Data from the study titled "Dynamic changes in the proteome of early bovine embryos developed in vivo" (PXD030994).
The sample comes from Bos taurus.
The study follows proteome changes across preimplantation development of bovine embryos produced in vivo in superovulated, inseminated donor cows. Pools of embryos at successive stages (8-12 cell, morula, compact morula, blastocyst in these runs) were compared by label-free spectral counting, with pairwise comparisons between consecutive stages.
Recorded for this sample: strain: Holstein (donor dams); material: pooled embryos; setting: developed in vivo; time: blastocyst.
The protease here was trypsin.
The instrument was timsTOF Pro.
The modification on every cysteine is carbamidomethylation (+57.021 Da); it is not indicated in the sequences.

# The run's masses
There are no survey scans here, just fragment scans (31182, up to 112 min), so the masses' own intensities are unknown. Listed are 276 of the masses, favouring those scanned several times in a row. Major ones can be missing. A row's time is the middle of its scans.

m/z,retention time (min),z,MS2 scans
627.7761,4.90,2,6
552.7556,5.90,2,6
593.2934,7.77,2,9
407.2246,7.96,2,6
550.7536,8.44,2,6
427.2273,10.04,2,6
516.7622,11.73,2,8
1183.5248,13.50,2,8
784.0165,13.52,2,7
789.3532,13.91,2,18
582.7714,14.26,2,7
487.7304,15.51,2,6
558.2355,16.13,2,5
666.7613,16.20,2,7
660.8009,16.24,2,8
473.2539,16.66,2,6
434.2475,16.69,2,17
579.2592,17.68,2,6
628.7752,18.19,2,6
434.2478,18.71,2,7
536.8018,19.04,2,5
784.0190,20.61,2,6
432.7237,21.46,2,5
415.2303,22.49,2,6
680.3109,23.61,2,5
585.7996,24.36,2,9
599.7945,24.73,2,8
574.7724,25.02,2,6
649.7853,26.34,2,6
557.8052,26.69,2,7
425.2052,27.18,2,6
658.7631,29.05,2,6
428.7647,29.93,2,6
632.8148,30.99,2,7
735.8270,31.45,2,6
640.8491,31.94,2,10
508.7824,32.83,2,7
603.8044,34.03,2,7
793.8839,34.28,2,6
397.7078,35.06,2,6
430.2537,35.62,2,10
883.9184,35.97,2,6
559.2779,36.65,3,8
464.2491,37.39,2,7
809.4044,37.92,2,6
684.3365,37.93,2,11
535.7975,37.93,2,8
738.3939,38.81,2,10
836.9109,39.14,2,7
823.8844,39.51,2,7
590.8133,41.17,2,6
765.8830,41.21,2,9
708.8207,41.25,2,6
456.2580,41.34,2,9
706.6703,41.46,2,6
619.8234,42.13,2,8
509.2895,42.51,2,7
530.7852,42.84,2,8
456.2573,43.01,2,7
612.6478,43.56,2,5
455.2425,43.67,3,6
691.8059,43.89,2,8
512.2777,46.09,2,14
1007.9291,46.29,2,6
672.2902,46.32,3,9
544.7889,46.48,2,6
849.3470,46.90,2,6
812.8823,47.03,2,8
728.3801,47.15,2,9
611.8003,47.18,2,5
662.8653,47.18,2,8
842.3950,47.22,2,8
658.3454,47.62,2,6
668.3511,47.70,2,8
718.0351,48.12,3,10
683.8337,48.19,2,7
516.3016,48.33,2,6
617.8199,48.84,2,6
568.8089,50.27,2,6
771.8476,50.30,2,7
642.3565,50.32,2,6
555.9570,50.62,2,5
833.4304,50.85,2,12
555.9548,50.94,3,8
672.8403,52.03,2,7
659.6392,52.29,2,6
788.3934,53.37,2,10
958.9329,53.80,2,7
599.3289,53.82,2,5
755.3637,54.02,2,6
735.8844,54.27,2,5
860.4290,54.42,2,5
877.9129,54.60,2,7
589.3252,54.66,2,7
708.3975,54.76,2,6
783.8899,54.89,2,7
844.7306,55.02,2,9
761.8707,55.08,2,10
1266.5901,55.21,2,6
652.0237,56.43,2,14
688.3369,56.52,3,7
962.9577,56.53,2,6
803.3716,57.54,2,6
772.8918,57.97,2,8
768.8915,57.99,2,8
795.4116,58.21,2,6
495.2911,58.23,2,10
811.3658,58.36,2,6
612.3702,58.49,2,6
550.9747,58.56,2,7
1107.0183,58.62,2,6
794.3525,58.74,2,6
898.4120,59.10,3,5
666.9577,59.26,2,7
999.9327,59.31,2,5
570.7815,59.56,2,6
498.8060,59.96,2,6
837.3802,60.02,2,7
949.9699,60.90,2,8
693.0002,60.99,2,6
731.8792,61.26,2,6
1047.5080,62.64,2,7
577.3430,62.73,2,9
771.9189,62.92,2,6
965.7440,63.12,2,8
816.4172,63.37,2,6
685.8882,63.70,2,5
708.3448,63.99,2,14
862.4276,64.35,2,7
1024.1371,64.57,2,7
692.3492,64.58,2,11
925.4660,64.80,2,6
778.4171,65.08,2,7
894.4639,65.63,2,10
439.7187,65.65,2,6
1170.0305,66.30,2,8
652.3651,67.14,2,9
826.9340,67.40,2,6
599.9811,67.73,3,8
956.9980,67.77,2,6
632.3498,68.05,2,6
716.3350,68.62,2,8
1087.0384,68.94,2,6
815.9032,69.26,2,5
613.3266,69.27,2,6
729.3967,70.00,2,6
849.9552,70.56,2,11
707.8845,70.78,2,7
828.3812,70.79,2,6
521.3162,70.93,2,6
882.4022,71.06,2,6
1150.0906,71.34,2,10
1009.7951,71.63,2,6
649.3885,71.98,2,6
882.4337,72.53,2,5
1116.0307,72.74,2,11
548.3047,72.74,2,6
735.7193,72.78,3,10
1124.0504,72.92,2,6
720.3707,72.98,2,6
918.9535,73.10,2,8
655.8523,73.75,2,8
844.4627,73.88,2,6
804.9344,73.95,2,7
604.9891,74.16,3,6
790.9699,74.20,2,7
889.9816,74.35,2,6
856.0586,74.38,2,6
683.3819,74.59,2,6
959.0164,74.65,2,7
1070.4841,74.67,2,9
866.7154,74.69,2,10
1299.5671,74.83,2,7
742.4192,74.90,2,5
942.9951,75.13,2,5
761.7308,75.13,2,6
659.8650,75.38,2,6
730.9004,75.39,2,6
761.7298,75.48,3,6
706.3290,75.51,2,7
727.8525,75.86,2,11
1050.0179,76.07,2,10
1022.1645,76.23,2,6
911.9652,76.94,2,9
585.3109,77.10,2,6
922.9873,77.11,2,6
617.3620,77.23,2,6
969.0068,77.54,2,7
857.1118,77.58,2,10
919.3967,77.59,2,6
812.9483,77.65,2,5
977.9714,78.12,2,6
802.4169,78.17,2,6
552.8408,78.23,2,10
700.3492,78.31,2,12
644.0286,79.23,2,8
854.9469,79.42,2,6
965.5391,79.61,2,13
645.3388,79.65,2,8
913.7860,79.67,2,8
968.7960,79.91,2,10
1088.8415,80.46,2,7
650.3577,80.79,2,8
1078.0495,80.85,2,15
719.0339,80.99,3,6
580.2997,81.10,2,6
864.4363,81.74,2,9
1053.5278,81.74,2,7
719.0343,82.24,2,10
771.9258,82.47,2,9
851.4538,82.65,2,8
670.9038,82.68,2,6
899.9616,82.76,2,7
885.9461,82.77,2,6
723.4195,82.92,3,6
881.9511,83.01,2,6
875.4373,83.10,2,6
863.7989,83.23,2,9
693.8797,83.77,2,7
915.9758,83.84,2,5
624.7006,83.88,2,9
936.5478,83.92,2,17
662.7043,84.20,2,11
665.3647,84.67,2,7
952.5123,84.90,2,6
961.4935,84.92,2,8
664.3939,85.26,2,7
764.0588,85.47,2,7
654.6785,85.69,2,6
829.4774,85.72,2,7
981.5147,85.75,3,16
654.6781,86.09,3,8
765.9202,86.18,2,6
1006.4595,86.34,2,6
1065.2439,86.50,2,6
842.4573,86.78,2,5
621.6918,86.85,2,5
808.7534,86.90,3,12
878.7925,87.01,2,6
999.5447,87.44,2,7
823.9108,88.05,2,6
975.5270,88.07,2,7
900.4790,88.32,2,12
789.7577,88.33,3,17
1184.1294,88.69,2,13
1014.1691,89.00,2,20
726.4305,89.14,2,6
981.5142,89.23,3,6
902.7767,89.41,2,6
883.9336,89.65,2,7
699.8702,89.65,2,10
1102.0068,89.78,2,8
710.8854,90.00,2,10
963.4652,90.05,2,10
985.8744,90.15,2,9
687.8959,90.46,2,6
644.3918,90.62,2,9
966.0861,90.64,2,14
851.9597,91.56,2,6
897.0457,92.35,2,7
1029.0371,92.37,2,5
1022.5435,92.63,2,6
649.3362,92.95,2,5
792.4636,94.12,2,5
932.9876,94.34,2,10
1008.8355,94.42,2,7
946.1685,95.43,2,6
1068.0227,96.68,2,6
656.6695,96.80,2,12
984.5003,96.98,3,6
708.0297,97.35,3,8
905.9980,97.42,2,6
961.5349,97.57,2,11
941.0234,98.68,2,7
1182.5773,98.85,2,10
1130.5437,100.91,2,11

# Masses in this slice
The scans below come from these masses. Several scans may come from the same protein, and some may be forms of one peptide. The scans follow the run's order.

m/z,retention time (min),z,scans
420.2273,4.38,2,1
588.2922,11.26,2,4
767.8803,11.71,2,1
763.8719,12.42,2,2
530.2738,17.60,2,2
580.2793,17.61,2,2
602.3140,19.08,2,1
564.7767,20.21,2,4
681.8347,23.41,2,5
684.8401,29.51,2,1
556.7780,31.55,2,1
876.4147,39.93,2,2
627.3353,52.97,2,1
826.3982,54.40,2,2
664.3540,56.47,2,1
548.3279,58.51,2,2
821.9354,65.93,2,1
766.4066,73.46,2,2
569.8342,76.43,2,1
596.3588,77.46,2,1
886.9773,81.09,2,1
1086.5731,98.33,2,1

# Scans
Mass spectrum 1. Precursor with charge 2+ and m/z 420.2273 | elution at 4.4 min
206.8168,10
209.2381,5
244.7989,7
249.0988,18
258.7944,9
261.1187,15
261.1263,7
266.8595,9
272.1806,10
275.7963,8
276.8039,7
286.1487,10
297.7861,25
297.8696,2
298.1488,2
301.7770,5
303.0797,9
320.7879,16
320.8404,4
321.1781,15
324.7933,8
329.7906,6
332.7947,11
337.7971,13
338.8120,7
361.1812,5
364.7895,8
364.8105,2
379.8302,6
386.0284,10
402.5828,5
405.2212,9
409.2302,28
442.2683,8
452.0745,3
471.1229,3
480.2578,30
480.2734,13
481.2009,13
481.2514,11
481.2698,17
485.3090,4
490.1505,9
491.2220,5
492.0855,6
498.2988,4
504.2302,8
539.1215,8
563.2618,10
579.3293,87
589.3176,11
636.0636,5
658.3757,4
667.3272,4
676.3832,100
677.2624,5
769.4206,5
ID: YPVAHPR, 95%
Source protein: Hyaluronan and proteoglycan link protein 3 (HAPLN3, A5PK97)
What each peak is:
- 676.38: y6
- 579.33: y5
- 409.23: y3
- 480.27: y4
- 405.22: internal PVAH
- 261.13: b2

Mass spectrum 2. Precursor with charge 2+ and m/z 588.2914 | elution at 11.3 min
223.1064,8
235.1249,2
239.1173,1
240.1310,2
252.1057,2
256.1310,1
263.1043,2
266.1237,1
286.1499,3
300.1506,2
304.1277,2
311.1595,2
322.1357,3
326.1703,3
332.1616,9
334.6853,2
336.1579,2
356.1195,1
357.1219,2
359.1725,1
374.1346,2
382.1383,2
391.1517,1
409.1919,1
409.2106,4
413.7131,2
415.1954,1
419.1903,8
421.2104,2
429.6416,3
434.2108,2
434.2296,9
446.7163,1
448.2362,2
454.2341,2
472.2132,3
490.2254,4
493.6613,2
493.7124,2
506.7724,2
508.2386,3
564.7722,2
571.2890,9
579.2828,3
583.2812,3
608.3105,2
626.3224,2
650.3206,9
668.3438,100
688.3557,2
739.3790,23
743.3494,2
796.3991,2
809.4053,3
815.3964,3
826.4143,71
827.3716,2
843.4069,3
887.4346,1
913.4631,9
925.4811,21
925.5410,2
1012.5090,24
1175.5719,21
ID: YSVSAPHTASR, 99%
Source protein: Claudin (CLDN6, G3N0D8)
What each peak is:
- 668.34: y6
- 826.41: y8
- 1012.51: y10
- 739.38: y7
- 925.48: y9
- 1175.57: parent
- 332.16: b3-H2O
- 434.23: y4
- 571.29: y5
- 223.11: a2
- 419.19: b4-H2O
- 490.23: b5-H2O
- 579.28: parent-H2O(2+)
- 286.15: y5(2+)
- 815.40: a8
- 326.17: y6-NH3(2+)
- 508.24: b5
- 843.41: b8
- 413.71: y8(2+)
- 454.23: y9-H2O(2+)

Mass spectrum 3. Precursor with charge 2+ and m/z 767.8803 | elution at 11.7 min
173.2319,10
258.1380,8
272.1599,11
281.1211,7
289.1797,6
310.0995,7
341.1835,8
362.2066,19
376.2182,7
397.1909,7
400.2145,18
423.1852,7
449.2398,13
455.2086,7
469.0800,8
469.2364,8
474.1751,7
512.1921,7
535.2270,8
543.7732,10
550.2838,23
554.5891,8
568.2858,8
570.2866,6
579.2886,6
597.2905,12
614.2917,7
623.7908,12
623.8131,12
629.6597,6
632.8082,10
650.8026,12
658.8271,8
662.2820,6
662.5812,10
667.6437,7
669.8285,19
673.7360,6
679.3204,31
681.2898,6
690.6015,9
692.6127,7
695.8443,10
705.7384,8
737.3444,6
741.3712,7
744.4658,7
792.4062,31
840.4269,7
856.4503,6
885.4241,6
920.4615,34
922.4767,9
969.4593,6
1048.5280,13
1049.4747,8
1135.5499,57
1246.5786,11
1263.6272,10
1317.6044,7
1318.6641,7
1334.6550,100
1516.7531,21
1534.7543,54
ID: TVAQSQQLETSSQK, 99%
Source protein: Replication factor C subunit 3 (RFC3, Q2TBV1)
What each peak is:
- 1334.66: y12
- 1135.55: y10
- 920.46: y8
- 679.32: y6
- 792.41: y7
- 550.28: y5
- 362.21: y3
- 400.21: b4
- 1048.53: y9
- 449.24: y4
- 623.79: y11-NH3(2+)
- 597.29: b6-H2O
- 1246.58: y11-NH3
- 272.16: b3
- 1263.63: y11
- 658.83: y12-H2O(2+)
- 469.24: b5-H2O
- 568.29: y10(2+)
- 1317.60: y12-NH3
- 856.45: b8

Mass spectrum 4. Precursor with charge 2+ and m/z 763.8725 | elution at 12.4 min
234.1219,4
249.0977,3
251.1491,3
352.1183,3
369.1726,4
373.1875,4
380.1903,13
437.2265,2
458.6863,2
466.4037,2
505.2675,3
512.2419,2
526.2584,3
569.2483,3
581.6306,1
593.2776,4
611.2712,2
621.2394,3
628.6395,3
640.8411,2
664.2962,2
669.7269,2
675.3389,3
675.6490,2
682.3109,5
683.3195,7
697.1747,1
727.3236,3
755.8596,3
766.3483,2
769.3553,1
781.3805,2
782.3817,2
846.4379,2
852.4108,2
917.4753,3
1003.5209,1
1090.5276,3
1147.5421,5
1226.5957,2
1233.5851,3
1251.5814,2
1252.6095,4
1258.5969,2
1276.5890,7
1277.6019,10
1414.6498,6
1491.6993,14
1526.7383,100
ID: LHEGSSAVANGVEEK, 99%
Source protein: Septin 9 (SEPTIN9, A0A3Q1MB56)
What each peak is:
- 1526.74: parent
- 380.19: b3
- 1277.60: y13 isotope
- 1276.59: y13
- 682.31: b7
- 1147.54: y12
- 251.15: b2
- 1090.53: y11
- 1233.59: b13-H2O
- 675.34: y6
- 664.30: b7-H2O
- 852.41: b9
- 1258.60: y13-H2O
- 1251.58: b13
- 611.27: b6
- 781.38: b8
- 512.24: b11(2+)

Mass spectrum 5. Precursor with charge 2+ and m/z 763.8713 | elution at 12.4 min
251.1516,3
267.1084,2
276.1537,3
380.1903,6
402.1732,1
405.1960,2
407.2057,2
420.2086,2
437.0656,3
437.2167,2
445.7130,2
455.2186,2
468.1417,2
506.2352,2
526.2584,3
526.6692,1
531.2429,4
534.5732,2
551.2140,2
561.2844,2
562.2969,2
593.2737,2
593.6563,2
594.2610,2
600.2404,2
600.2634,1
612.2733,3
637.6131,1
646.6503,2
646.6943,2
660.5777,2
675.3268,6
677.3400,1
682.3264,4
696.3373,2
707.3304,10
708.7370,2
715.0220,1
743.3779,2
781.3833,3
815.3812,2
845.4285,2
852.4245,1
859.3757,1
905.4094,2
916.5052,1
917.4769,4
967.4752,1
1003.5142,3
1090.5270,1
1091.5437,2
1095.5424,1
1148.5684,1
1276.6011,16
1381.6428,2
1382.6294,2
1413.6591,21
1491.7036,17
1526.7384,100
Same precursor as scan 4 and at about the same time. The peaks in common include that scan's b2, b3, b7, b8, b9, y6, y11 and y13.
ID: LHEGSSAVANGVEEK, 99%
Source protein: Septin 9 (SEPTIN9, A0A3Q1MB56)
What each peak is:
- 1526.74: parent
- 1413.66: y14
- 1276.60: y13
- 707.33: y14(2+)
- 675.33: y6
- 380.19: b3
- 682.33: b7
- 251.15: b2
- 1003.51: y10
- 781.38: b8
- 276.15: y2
- 437.22: b4
- 845.43: y8
- 506.24: b5-H2O
- 405.20: y3
- 593.27: b6-H2O
- 561.28: y5
- 852.42: b9
- 1090.53: y11

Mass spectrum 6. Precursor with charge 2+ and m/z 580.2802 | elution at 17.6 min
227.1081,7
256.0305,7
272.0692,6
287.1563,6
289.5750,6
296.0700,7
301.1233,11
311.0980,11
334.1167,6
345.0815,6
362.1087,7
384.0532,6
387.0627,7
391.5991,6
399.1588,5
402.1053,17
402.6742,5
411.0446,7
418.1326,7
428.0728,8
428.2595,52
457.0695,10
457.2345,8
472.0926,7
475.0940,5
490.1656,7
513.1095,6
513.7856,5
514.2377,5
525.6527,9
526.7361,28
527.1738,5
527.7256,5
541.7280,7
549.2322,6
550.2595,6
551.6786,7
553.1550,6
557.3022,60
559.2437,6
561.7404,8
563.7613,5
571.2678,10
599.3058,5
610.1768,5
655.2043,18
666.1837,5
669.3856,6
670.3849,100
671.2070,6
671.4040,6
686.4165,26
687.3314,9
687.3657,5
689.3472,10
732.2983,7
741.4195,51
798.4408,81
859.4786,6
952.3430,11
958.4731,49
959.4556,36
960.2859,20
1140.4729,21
ID: SNCGALEPGVR, 99%
Source protein: Hyaluronan and proteoglycan link protein 3 (HAPLN3, A5PK97)
What each peak is:
- 670.38: y6
- 798.44: y8
- 557.30: y5
- 428.26: y4
- 741.42: y7
- 958.47: y9
- 402.11: b4-NH3
- 571.27: parent-H2O(2+)
- 732.30: b7
- 490.17: b5
- 362.11: b3
- 334.12: a3
- 345.08: b3-NH3

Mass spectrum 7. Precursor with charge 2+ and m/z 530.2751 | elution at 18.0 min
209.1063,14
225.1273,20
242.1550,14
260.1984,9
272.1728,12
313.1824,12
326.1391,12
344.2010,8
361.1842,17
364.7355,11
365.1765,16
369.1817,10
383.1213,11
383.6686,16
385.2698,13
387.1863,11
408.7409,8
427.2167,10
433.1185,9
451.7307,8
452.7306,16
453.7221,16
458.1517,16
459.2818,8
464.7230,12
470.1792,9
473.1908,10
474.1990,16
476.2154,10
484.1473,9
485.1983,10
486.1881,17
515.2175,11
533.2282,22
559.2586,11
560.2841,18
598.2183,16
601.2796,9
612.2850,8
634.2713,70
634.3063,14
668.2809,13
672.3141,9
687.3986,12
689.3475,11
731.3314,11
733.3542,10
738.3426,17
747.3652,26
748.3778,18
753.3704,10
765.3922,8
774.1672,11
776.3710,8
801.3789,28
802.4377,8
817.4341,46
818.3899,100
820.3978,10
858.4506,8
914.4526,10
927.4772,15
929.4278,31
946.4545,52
ID: LQALTGDEGR, 99%
Source protein: Anamorsin (CIAPIN1, Q5EAC7)
What each peak is:
- 818.39: y8
- 634.27: y6
- 946.45: y9
- 929.43: y9-NH3
- 801.38: y8-NH3
- 747.37: y7
- 533.23: y5
- 225.13: b2-NH3
- 361.18: y3
- 365.18: y7-H2O(2+)
- 464.72: y9-H2O(2+)
- 313.18: b3
- 515.22: y5-H2O
- 387.19: internal LTGD
- 476.22: y4

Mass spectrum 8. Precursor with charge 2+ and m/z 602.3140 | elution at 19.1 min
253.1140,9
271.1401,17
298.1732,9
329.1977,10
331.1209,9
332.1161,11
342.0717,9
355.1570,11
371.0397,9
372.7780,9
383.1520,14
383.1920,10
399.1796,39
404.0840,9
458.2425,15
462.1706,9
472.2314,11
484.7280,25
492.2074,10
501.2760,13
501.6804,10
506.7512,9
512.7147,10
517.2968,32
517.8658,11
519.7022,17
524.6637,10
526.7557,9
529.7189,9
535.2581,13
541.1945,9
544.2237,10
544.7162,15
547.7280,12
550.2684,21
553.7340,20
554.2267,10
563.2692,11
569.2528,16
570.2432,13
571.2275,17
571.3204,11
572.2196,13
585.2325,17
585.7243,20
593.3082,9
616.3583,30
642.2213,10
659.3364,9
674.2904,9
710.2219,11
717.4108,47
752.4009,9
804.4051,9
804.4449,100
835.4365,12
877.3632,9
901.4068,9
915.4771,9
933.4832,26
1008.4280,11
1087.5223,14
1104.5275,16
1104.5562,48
ID: VGNESTVQELK, 99%
Source protein: WD repeat-containing protein 44 (WDR44, Q9XSC3)
What each peak is:
- 804.44: y7
- 1104.56: y10
- 717.41: y6
- 517.30: y4
- 616.36: y5
- 933.48: y8
- 571.23: b6-NH3
- 271.14: b3
- 458.24: y8-H2O(2+)
- 1087.52: y10-NH3
- 383.15: b4-NH3
- 570.24: b6-H2O
- 593.31: parent-H2O(2+)
- 915.48: y8-H2O

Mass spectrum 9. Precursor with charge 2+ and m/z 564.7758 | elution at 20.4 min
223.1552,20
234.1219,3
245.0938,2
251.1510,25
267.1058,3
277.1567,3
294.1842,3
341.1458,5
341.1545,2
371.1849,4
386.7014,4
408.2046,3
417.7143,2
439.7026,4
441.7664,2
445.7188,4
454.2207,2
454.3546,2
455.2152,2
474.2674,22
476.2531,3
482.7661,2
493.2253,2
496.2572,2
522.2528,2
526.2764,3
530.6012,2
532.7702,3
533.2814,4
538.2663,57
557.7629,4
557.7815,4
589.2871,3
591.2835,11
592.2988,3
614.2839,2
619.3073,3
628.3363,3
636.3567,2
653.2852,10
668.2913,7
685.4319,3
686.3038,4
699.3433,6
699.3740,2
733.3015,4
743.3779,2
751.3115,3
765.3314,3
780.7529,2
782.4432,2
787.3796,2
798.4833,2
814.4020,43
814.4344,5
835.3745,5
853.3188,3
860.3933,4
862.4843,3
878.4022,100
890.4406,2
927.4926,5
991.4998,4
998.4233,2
ID: HLPQDPM(ox)FK, 99%
Source protein: Citrate synthase, mitochondrial (CS, Q29RK1)
What each peak is:
- 878.40: y7
- 538.27: y4
- 814.40: y7-CH4SO
- 251.15: b2
- 474.27: y4-CH4SO
- 223.16: a2
- 591.28: b5
- 653.29: y5
- 835.37: b7
- 341.15: internal PQD
- 927.49: y8-CH4SO
- 991.50: y8
- 439.70: y7(2+)
- 860.39: y7-H2O
- 277.16: y2-NH3
- 294.18: y2
- 476.25: b4
- 496.26: y8(2+)
- 245.09: internal PM(ox)

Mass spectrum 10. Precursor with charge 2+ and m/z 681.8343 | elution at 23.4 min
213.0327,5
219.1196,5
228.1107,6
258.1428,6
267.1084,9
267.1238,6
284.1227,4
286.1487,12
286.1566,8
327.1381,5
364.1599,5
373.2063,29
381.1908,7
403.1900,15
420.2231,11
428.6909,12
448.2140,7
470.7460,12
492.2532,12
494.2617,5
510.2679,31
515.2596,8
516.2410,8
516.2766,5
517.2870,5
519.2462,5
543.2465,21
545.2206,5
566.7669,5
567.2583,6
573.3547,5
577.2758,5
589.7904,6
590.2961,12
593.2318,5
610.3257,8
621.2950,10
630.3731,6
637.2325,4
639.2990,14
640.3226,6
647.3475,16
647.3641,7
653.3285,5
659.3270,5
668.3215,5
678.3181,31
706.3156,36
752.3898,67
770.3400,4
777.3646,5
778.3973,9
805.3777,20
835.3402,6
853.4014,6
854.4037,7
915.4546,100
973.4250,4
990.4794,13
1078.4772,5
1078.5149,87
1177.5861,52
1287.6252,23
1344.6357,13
ID: GQVYYLEHPEK, 99%
Source protein: Hyaluronan and proteoglycan link protein 3 (HAPLN3, A5PK97)
What each peak is:
- 915.45: y7
- 1078.51: y8
- 752.39: y6
- 1177.59: y9
- 510.27: y4
- 373.21: y3
- 1287.63: y10-H2O
- 639.30: y5
- 990.48: b8
- 492.25: y4-H2O
- 420.22: a4
- 621.30: y5-H2O
- 267.11: internal EH
- 448.21: b4
- 854.40: b7 isotope
- 853.40: b7
- 258.14: y2-H2O
- 653.33: y10(2+)
- 364.16: internal EHP
- 973.43: b8-NH3

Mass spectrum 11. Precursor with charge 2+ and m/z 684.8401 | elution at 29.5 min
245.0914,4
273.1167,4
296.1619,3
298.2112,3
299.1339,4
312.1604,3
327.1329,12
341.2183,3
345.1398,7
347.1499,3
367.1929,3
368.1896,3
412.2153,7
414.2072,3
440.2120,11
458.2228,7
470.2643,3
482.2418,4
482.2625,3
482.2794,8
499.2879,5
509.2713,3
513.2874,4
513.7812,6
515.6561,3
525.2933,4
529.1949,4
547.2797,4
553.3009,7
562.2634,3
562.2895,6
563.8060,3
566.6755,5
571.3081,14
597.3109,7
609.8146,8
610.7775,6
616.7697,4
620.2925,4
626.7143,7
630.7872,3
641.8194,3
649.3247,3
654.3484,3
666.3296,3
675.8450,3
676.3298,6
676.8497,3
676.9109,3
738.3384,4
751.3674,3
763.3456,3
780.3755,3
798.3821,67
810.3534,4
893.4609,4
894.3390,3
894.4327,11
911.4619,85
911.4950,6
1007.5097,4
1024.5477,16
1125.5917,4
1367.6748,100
ID: AGDTILNSDHIGR, 99%
Source protein: Large ribosomal subunit protein uL2m (MRPL2, Q2TA12)
What each peak is:
- 911.46: y8
- 798.38: y7
- 1024.55: y9
- 571.31: b6
- 327.13: b4-H2O
- 440.21: b5-H2O
- 894.43: y8-NH3
- 482.28: y4
- 458.22: b5
- 345.14: b4
- 597.31: y5
- 553.30: b6-H2O
- 676.33: parent-NH3(2+)
- 893.46: y8-H2O
- 1125.59: y10
- 1007.51: y9-NH3
- 675.85: parent-H2O(2+)
- 666.33: y6-H2O
- 780.38: y7-H2O
- 341.22: internal ILN
- 649.32: y12(2+)

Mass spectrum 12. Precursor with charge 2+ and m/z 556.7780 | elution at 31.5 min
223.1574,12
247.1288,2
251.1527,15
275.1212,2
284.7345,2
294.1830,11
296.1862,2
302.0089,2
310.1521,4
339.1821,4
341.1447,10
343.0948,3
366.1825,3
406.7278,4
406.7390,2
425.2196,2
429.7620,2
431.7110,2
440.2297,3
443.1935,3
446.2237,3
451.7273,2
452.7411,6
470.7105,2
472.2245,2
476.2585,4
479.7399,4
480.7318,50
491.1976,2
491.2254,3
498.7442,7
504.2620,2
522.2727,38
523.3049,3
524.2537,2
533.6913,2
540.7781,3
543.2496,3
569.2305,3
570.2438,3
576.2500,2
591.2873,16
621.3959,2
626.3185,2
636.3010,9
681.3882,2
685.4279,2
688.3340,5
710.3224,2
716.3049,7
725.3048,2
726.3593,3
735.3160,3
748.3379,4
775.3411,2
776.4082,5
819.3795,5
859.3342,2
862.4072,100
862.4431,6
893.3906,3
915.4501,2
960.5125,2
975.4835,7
Compared with scan 9, this peptide measures about 16.00 Da lighter. The peaks in common include scan 9's b2, b4, b5 and y2. Moved by the same mass, divided by the ion's charge: scan 9's b7 to 819.38, y4 to 522.27, y7 to 862.41, y7(2+) to 431.71, y8 to 975.48.
ID: HLPQDPMFK, 99%
Source protein: Citrate synthase, mitochondrial (CS, Q29RK1)
What each peak is:
- 862.41: y7
- 522.27: y4
- 591.29: b5
- 251.15: b2
- 223.16: a2
- 294.18: y2
- 341.14: internal PQD
- 975.48: y8
- 716.30: internal PQDPMF
- 819.38: b7
- 688.33: b6
- 310.15: y5-H2O(2+)
- 476.26: b4
- 479.74: y8-NH3(2+)
- 748.34: y6-NH3
- 425.22: y3
- 431.71: y7(2+)
- 491.20: internal DPMF
- 504.26: y4-H2O

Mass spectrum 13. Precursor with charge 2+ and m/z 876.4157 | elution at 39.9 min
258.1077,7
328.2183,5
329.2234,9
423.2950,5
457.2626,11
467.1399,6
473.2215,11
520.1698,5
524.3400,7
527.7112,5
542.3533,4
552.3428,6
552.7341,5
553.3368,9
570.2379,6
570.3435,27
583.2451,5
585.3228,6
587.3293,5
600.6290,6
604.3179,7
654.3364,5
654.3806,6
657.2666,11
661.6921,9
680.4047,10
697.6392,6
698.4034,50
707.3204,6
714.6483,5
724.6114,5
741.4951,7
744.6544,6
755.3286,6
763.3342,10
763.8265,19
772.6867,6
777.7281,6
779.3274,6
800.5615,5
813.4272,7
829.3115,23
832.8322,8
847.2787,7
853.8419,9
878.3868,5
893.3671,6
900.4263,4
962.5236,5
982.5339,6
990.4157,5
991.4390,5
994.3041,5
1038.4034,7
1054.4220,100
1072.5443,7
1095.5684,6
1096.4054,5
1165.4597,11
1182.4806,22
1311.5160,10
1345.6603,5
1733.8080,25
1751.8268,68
ID: LLTLEQPQGDSM(ox)M(ox)TR, 99%
Source protein: COMTD1 protein (COMTD1, A4IFU3)
What each peak is:
- 1054.42: y9
- 1751.83: parent
- 698.40: b6
- 570.34: b5
- 829.31: y7
- 1182.48: y10
- 457.26: internal LTLE
- 657.27: y5
- 1165.46: y10-NH3
- 680.40: b6-H2O
- 1311.52: y11
- 763.33: y13(2+)
- 258.11: internal EQ
- 1095.57: b10
- 570.24: y4
- 552.34: b5-H2O
- 893.37: y8-CH4SO
- 527.71: y9(2+)
- 423.30: b4-H2O
- 328.22: b3
- 962.52: b9-H2O
- 583.25: y10-NH3(2+)
- 542.35: a5

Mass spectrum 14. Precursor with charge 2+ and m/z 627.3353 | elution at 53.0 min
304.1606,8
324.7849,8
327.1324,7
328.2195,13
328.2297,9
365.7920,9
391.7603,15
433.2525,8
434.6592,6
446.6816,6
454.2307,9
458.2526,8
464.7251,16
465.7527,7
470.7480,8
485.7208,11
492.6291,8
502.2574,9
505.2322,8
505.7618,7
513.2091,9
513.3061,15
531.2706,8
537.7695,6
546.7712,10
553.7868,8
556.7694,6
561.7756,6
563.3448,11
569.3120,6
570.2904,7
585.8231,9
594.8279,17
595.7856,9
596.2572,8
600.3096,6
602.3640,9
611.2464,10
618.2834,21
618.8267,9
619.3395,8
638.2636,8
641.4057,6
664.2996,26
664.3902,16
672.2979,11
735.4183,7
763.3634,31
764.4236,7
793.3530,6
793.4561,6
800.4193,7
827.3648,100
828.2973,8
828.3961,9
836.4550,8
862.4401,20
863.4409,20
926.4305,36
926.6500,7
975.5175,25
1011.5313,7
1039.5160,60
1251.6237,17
ID: TLLVYDM(ox)NLR, 90%
Source protein: THO complex subunit 7 homolog (THOC7, Q3SZ60)
What each peak is:
- 827.36: y6
- 1039.52: y8
- 926.43: y7
- 763.36: y6-CH4SO
- 664.30: y5
- 975.52: y8-CH4SO
- 328.22: b3

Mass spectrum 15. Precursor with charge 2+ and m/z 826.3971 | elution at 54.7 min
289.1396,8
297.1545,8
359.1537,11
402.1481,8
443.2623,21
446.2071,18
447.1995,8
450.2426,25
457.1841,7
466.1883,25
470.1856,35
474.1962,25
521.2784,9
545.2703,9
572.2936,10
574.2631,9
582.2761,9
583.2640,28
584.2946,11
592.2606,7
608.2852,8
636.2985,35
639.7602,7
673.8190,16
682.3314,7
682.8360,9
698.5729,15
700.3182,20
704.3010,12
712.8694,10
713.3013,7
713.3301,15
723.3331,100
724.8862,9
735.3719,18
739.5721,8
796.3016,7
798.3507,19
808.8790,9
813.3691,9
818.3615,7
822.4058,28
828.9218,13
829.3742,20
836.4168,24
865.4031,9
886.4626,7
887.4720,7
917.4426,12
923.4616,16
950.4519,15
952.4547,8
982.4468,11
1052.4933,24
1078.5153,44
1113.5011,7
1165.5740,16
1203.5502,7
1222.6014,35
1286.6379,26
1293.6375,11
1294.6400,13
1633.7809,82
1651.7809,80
ID: QTEAGLESTVDAFQR, 99%
Source protein: Rhophilin-2 (RHPN2, A4FUC9)
What each peak is:
- 1651.78: parent
- 470.19: b5-NH3
- 1222.60: y11
- 636.30: y5
- 583.26: b6-NH3
- 450.24: y3
- 836.42: y7
- 1052.49: y9
- 798.35: b8-H2O
- 735.37: y6
- 923.46: y8
- 1165.57: y10
- 1294.64: y12 isotope
- 1293.64: y12
- 359.15: b3
- 521.28: y4
- 1113.50: b11-H2O
Probably mixed in: ASEWVQQVSGLM(ox)DGK, charge 2, m/z 825.89; its peaks: b4 474.20, y7 723.33, b7 829.37, y9 950.45, y10 1078.52

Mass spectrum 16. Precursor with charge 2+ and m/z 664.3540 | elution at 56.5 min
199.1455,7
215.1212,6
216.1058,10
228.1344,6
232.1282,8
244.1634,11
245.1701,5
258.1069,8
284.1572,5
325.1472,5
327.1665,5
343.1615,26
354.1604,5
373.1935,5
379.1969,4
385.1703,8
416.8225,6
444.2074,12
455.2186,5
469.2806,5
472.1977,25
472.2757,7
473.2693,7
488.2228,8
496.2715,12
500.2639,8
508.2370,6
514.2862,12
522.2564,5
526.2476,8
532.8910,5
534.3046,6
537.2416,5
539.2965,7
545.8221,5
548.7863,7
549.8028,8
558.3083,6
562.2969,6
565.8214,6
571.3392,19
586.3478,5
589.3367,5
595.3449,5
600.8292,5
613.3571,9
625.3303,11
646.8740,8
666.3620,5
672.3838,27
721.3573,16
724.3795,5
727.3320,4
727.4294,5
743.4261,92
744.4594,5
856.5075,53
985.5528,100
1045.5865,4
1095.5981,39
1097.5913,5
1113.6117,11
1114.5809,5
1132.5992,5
ID: DVQEIATVVEPK, 99%
Source protein: Protein LLP homolog (LLPH, Q2TBR9)
What each peak is:
- 985.55: y9
- 743.43: y7
- 856.51: y8
- 1095.60: y10-H2O
- 672.38: y6
- 343.16: b3
- 472.20: b4
- 571.34: y5
- 444.21: a4
- 1113.61: y10
- 244.16: y2
- 258.11: internal QE
- 548.79: y10-NH3(2+)
- 472.28: y4
- 228.13: internal VQ
- 325.15: b3-H2O

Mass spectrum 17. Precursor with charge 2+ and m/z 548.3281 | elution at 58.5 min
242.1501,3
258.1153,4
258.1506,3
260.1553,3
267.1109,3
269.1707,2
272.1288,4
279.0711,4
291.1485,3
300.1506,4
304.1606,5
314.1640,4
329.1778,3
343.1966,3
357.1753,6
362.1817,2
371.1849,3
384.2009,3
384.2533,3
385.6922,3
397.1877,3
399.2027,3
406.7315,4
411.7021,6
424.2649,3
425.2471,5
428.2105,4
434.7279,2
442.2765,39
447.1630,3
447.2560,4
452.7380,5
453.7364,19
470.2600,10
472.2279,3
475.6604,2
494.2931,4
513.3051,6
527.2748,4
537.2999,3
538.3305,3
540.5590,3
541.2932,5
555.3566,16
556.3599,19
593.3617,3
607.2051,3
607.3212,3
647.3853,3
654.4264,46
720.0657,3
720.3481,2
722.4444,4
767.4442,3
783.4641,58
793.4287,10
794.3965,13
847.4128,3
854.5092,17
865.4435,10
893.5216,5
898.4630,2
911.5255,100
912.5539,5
ID: ALGAEVLPLGR, 99%
Source protein: Octanoyl-[acyl-carrier-protein]:protein N-octanoyltransferase LIPT2, mitochondrial (LIPT2, E1BI46)
What each peak is:
- 911.53: y9
- 783.46: y7
- 654.43: y6
- 442.28: y4
- 854.51: y8
- 555.36: y5
- 357.18: internal GAEV
- 893.52: y9-H2O
- 541.29: b6
- 425.25: y4-NH3
- 447.26: y9-H2O(2+)
- 242.15: b3
- 424.26: y4-H2O
- 538.33: y5-NH3

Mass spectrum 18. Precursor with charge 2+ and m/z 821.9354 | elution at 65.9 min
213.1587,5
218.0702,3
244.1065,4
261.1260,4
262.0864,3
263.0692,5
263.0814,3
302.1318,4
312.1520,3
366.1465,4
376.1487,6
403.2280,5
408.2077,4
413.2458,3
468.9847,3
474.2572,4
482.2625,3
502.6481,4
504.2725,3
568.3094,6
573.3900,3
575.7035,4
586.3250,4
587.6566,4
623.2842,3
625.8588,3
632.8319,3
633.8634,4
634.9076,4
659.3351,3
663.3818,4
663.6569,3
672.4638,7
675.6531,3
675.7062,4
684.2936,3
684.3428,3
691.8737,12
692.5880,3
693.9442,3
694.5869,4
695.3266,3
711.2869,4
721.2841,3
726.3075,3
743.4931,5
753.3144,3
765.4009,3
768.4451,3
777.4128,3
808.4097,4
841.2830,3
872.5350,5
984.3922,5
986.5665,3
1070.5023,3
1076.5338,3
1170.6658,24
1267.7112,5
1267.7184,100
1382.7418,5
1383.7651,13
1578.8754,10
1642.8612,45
ID: LM(ox)DPPSNEAVLLSIK, 99%
Source protein: ATP-dependent DNA/RNA helicase DHX36 (DHX36, Q05B79)
What each peak is:
- 1267.72: y12
- 1642.86: parent
- 1170.67: y11
- 691.87: y13(2+)
- 672.46: y6
- 376.15: b3
- 872.54: y8
- 743.49: y7
- 213.16: internal VL
- 263.07: internal M(ox)D
- 1382.74: y13
- 261.13: b2
- 986.57: y9
- 312.15: b3-CH4SO
- 625.86: y12-NH3(2+)
- 753.31: b7-H2O
- 573.39: y5
- 1070.50: b10
- 765.40: y14(2+)

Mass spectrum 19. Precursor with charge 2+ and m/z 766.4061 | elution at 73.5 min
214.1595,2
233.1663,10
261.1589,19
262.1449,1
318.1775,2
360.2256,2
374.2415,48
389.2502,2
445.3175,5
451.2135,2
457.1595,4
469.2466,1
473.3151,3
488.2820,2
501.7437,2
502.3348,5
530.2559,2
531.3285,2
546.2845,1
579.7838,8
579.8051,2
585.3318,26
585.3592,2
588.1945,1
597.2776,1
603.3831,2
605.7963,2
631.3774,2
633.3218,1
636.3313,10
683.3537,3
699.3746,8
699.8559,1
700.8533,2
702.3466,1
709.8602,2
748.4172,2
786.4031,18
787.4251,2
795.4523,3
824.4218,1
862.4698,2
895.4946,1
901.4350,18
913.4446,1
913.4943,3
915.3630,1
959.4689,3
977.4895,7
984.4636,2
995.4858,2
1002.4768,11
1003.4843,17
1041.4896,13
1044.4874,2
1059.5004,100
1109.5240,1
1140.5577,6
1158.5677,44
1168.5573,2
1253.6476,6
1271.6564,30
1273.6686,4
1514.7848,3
ID: LFLVGTDSNPLEAR, 99%
Source protein: Hexosyltransferase (B3GNT3, A4IFK5)
What each peak is:
- 1059.50: y10
- 374.24: b3
- 1158.57: y11
- 1271.66: y12
- 585.33: y5
- 261.16: b2
- 786.40: y7
- 901.44: y8
- 1041.49: y10-H2O
- 1002.48: y9
- 233.17: a2
- 636.33: y12(2+)
- 699.37: y6
- 579.78: y11(2+)
- 1140.56: y11-H2O
- 1253.65: y12-H2O
- 445.32: a4
- 473.32: b4
- 700.85: y13-H2O(2+)
- 984.46: y9-H2O
- 603.38: a6
- 709.86: y13(2+)
- 360.23: internal FLV
- 488.28: y4
- 530.26: y10(2+)
- 451.21: y8(2+)
- 631.38: b6
- 501.74: y9(2+)

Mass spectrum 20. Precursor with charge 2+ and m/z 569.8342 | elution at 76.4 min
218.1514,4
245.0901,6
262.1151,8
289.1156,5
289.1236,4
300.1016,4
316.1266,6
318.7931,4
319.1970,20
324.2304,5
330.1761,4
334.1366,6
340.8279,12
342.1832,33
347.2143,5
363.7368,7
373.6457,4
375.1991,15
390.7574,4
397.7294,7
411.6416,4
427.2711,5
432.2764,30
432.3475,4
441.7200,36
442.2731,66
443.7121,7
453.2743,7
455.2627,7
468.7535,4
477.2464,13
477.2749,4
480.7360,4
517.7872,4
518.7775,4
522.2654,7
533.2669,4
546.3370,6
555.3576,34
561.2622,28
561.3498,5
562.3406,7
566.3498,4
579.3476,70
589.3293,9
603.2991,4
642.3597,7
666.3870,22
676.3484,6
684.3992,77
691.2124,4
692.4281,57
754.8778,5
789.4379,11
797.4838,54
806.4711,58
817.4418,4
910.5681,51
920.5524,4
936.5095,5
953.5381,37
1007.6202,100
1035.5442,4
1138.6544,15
ID: MPLIELGPLR, 99%
Source protein: N-acetyllactosaminide alpha-1,3-galactosyltransferase (GGTA1, P14769)
What each peak is:
- 1007.62: y9
- 684.40: y6
- 442.27: y4
- 797.48: y7
- 910.57: y8
- 555.36: y5
- 342.18: b3
- 666.39: y6-H2O
- 1138.65: parent
- 455.26: b4
- 427.27: a4
- 566.35: internal PLIEL
Probably mixed in: DAFNIFLTAK, charge 2, m/z 570.31; its peaks: y3 319.20, b3 334.14, y4 432.28, b5 561.26, y5 579.35, y6 692.43, y7 806.47, y8 953.54

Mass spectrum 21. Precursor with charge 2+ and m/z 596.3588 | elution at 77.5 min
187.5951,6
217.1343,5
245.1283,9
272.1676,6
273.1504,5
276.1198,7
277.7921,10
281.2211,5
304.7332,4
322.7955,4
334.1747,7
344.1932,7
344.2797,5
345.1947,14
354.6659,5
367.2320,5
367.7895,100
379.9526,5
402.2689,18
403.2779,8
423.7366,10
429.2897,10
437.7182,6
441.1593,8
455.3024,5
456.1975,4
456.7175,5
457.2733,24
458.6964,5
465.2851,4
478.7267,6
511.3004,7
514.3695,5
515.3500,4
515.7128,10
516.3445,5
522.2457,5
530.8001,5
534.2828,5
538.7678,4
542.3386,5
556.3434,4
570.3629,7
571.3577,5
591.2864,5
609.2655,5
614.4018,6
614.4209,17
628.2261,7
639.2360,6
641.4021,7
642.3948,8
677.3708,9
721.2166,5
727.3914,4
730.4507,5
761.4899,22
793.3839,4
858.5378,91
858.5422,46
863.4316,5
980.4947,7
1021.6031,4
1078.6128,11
ID: LGYPFVIIAAK, 99%
Source protein: Probable proline--tRNA ligase, mitochondrial (PARS2, A0AAA9T877)
What each peak is:
- 858.54: y8
- 761.49: y7
- 402.27: y4
- 614.42: y6
- 1078.61: y10
- 677.37: b6
- 570.36: internal PFVII
- 641.40: internal PFVIIA
- 344.19: internal PFV
- 511.30: y9(2+)
- 334.17: b3
- 515.35: y5
- 1021.60: y9

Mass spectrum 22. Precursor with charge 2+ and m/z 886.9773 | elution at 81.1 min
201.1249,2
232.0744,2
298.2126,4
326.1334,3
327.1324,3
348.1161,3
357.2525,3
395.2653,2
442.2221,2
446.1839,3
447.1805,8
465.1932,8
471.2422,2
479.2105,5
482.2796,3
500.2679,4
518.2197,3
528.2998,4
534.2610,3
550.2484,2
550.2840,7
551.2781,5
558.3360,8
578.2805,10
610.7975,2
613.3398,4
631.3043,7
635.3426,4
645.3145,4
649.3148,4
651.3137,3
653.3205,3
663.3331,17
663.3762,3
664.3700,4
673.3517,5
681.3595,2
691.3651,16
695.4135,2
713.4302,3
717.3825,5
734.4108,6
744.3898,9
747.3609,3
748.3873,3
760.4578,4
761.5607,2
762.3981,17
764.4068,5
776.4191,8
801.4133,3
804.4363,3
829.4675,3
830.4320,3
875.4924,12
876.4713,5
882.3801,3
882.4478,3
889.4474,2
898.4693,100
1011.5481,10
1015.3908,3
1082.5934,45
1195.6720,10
ID: VYDSLLALPQDLQAAR, 99%
Source protein: Claudin (CLDN6, G3N0D8) (or a close relative)
What each peak is:
- 898.47: y8
- 1082.59: y10
- 762.40: b7
- 691.37: b6
- 875.49: b8
- 1195.67: y11
- 578.28: b5
- 1011.55: y9
- 744.39: b7-H2O
- 558.34: y5
- 465.19: b4
- 447.18: b4-H2O
- 550.28: a5
- 479.21: internal YDSL
- 673.35: y6
- 298.21: internal LLA
- 801.41: y7
- 653.32: internal PQDLQA
- 395.27: internal LALP

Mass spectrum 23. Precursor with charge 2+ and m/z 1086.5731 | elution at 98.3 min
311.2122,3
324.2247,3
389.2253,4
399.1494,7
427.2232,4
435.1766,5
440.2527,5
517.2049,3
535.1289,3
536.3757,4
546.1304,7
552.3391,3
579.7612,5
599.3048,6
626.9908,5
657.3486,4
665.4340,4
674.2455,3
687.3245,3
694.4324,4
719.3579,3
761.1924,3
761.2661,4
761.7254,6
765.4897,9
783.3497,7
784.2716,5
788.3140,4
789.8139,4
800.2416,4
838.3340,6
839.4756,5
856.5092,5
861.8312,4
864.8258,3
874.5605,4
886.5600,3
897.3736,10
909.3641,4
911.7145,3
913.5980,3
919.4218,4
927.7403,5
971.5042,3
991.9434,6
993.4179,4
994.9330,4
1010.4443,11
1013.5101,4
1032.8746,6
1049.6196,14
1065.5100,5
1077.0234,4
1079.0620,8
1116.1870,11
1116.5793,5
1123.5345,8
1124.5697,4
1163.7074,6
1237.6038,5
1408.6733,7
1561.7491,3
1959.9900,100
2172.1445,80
ID: LVPLLDIGDIIIDGGNSEYR, 90%
Source protein: 6-phosphogluconate dehydrogenase, decarboxylating (PGD, A0A3S5ZPM3)
What each peak is:
- 1959.99: y18
- 2172.14: parent
- 1049.62: b10
- 1010.44: y9
- 897.37: y8
- 1123.53: y10
- 1408.67: y13
- 536.38: b5
- 993.42: y9-NH3
- 971.50: y18-H2O(2+)
- 324.22: internal PLL
- 552.34: internal PLLDI

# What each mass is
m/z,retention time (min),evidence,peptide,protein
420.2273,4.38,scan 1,YPVAHPR,HAPLN3
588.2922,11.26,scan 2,YSVSAPHTASR,CLDN6
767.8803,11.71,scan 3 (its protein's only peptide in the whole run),TVAQSQQLETSSQK,RFC3 (rests on one peptide)
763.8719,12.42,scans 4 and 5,LHEGSSAVANGVEEK,SEPTIN9
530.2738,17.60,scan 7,LQALTGDEGR,CIAPIN1
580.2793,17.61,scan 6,SNCGALEPGVR,HAPLN3
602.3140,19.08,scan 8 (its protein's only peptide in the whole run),VGNESTVQELK,WDR44 (rests on one peptide)
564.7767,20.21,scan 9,HLPQDPM(ox)FK,CS
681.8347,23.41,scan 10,GQVYYLEHPEK,HAPLN3
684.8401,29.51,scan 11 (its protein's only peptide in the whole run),AGDTILNSDHIGR,MRPL2 (rests on one peptide)
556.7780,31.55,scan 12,HLPQDPMFK,CS
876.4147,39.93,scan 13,LLTLEQPQGDSM(ox)M(ox)TR,COMTD1
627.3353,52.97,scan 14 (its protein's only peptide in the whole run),TLLVYDM(ox)NLR,THOC7 (rests on one peptide)
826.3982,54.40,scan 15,QTEAGLESTVDAFQR,RHPN2
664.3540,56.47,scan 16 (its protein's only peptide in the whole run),DVQEIATVVEPK,LLPH (rests on one peptide)
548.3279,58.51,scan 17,ALGAEVLPLGR,LIPT2
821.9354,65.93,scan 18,LM(ox)DPPSNEAVLLSIK,DHX36
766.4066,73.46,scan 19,LFLVGTDSNPLEAR,B3GNT3
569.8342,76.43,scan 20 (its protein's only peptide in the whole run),MPLIELGPLR,GGTA1 (rests on one peptide)
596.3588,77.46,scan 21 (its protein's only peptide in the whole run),LGYPFVIIAAK,PARS2 (rests on one peptide)
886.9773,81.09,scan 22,VYDSLLALPQDLQAAR,CLDN6 (or a close relative)
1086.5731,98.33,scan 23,LVPLLDIGDIIIDGGNSEYR,PGD

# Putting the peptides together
- Scans 1, 6 and 10: 3 peptides of Hyaluronan and proteoglycan link protein 3 (HAPLN3, A5PK97). These scans cover residues 266-276 and 323-340 of its 360 residues.
- Scans 2 and 22: 2 peptides of Claudin (CLDN6, G3N0D8). These scans cover residues 66-81 and 200-210 of its 221 residues. 1 of the peptides could also come from a close relative.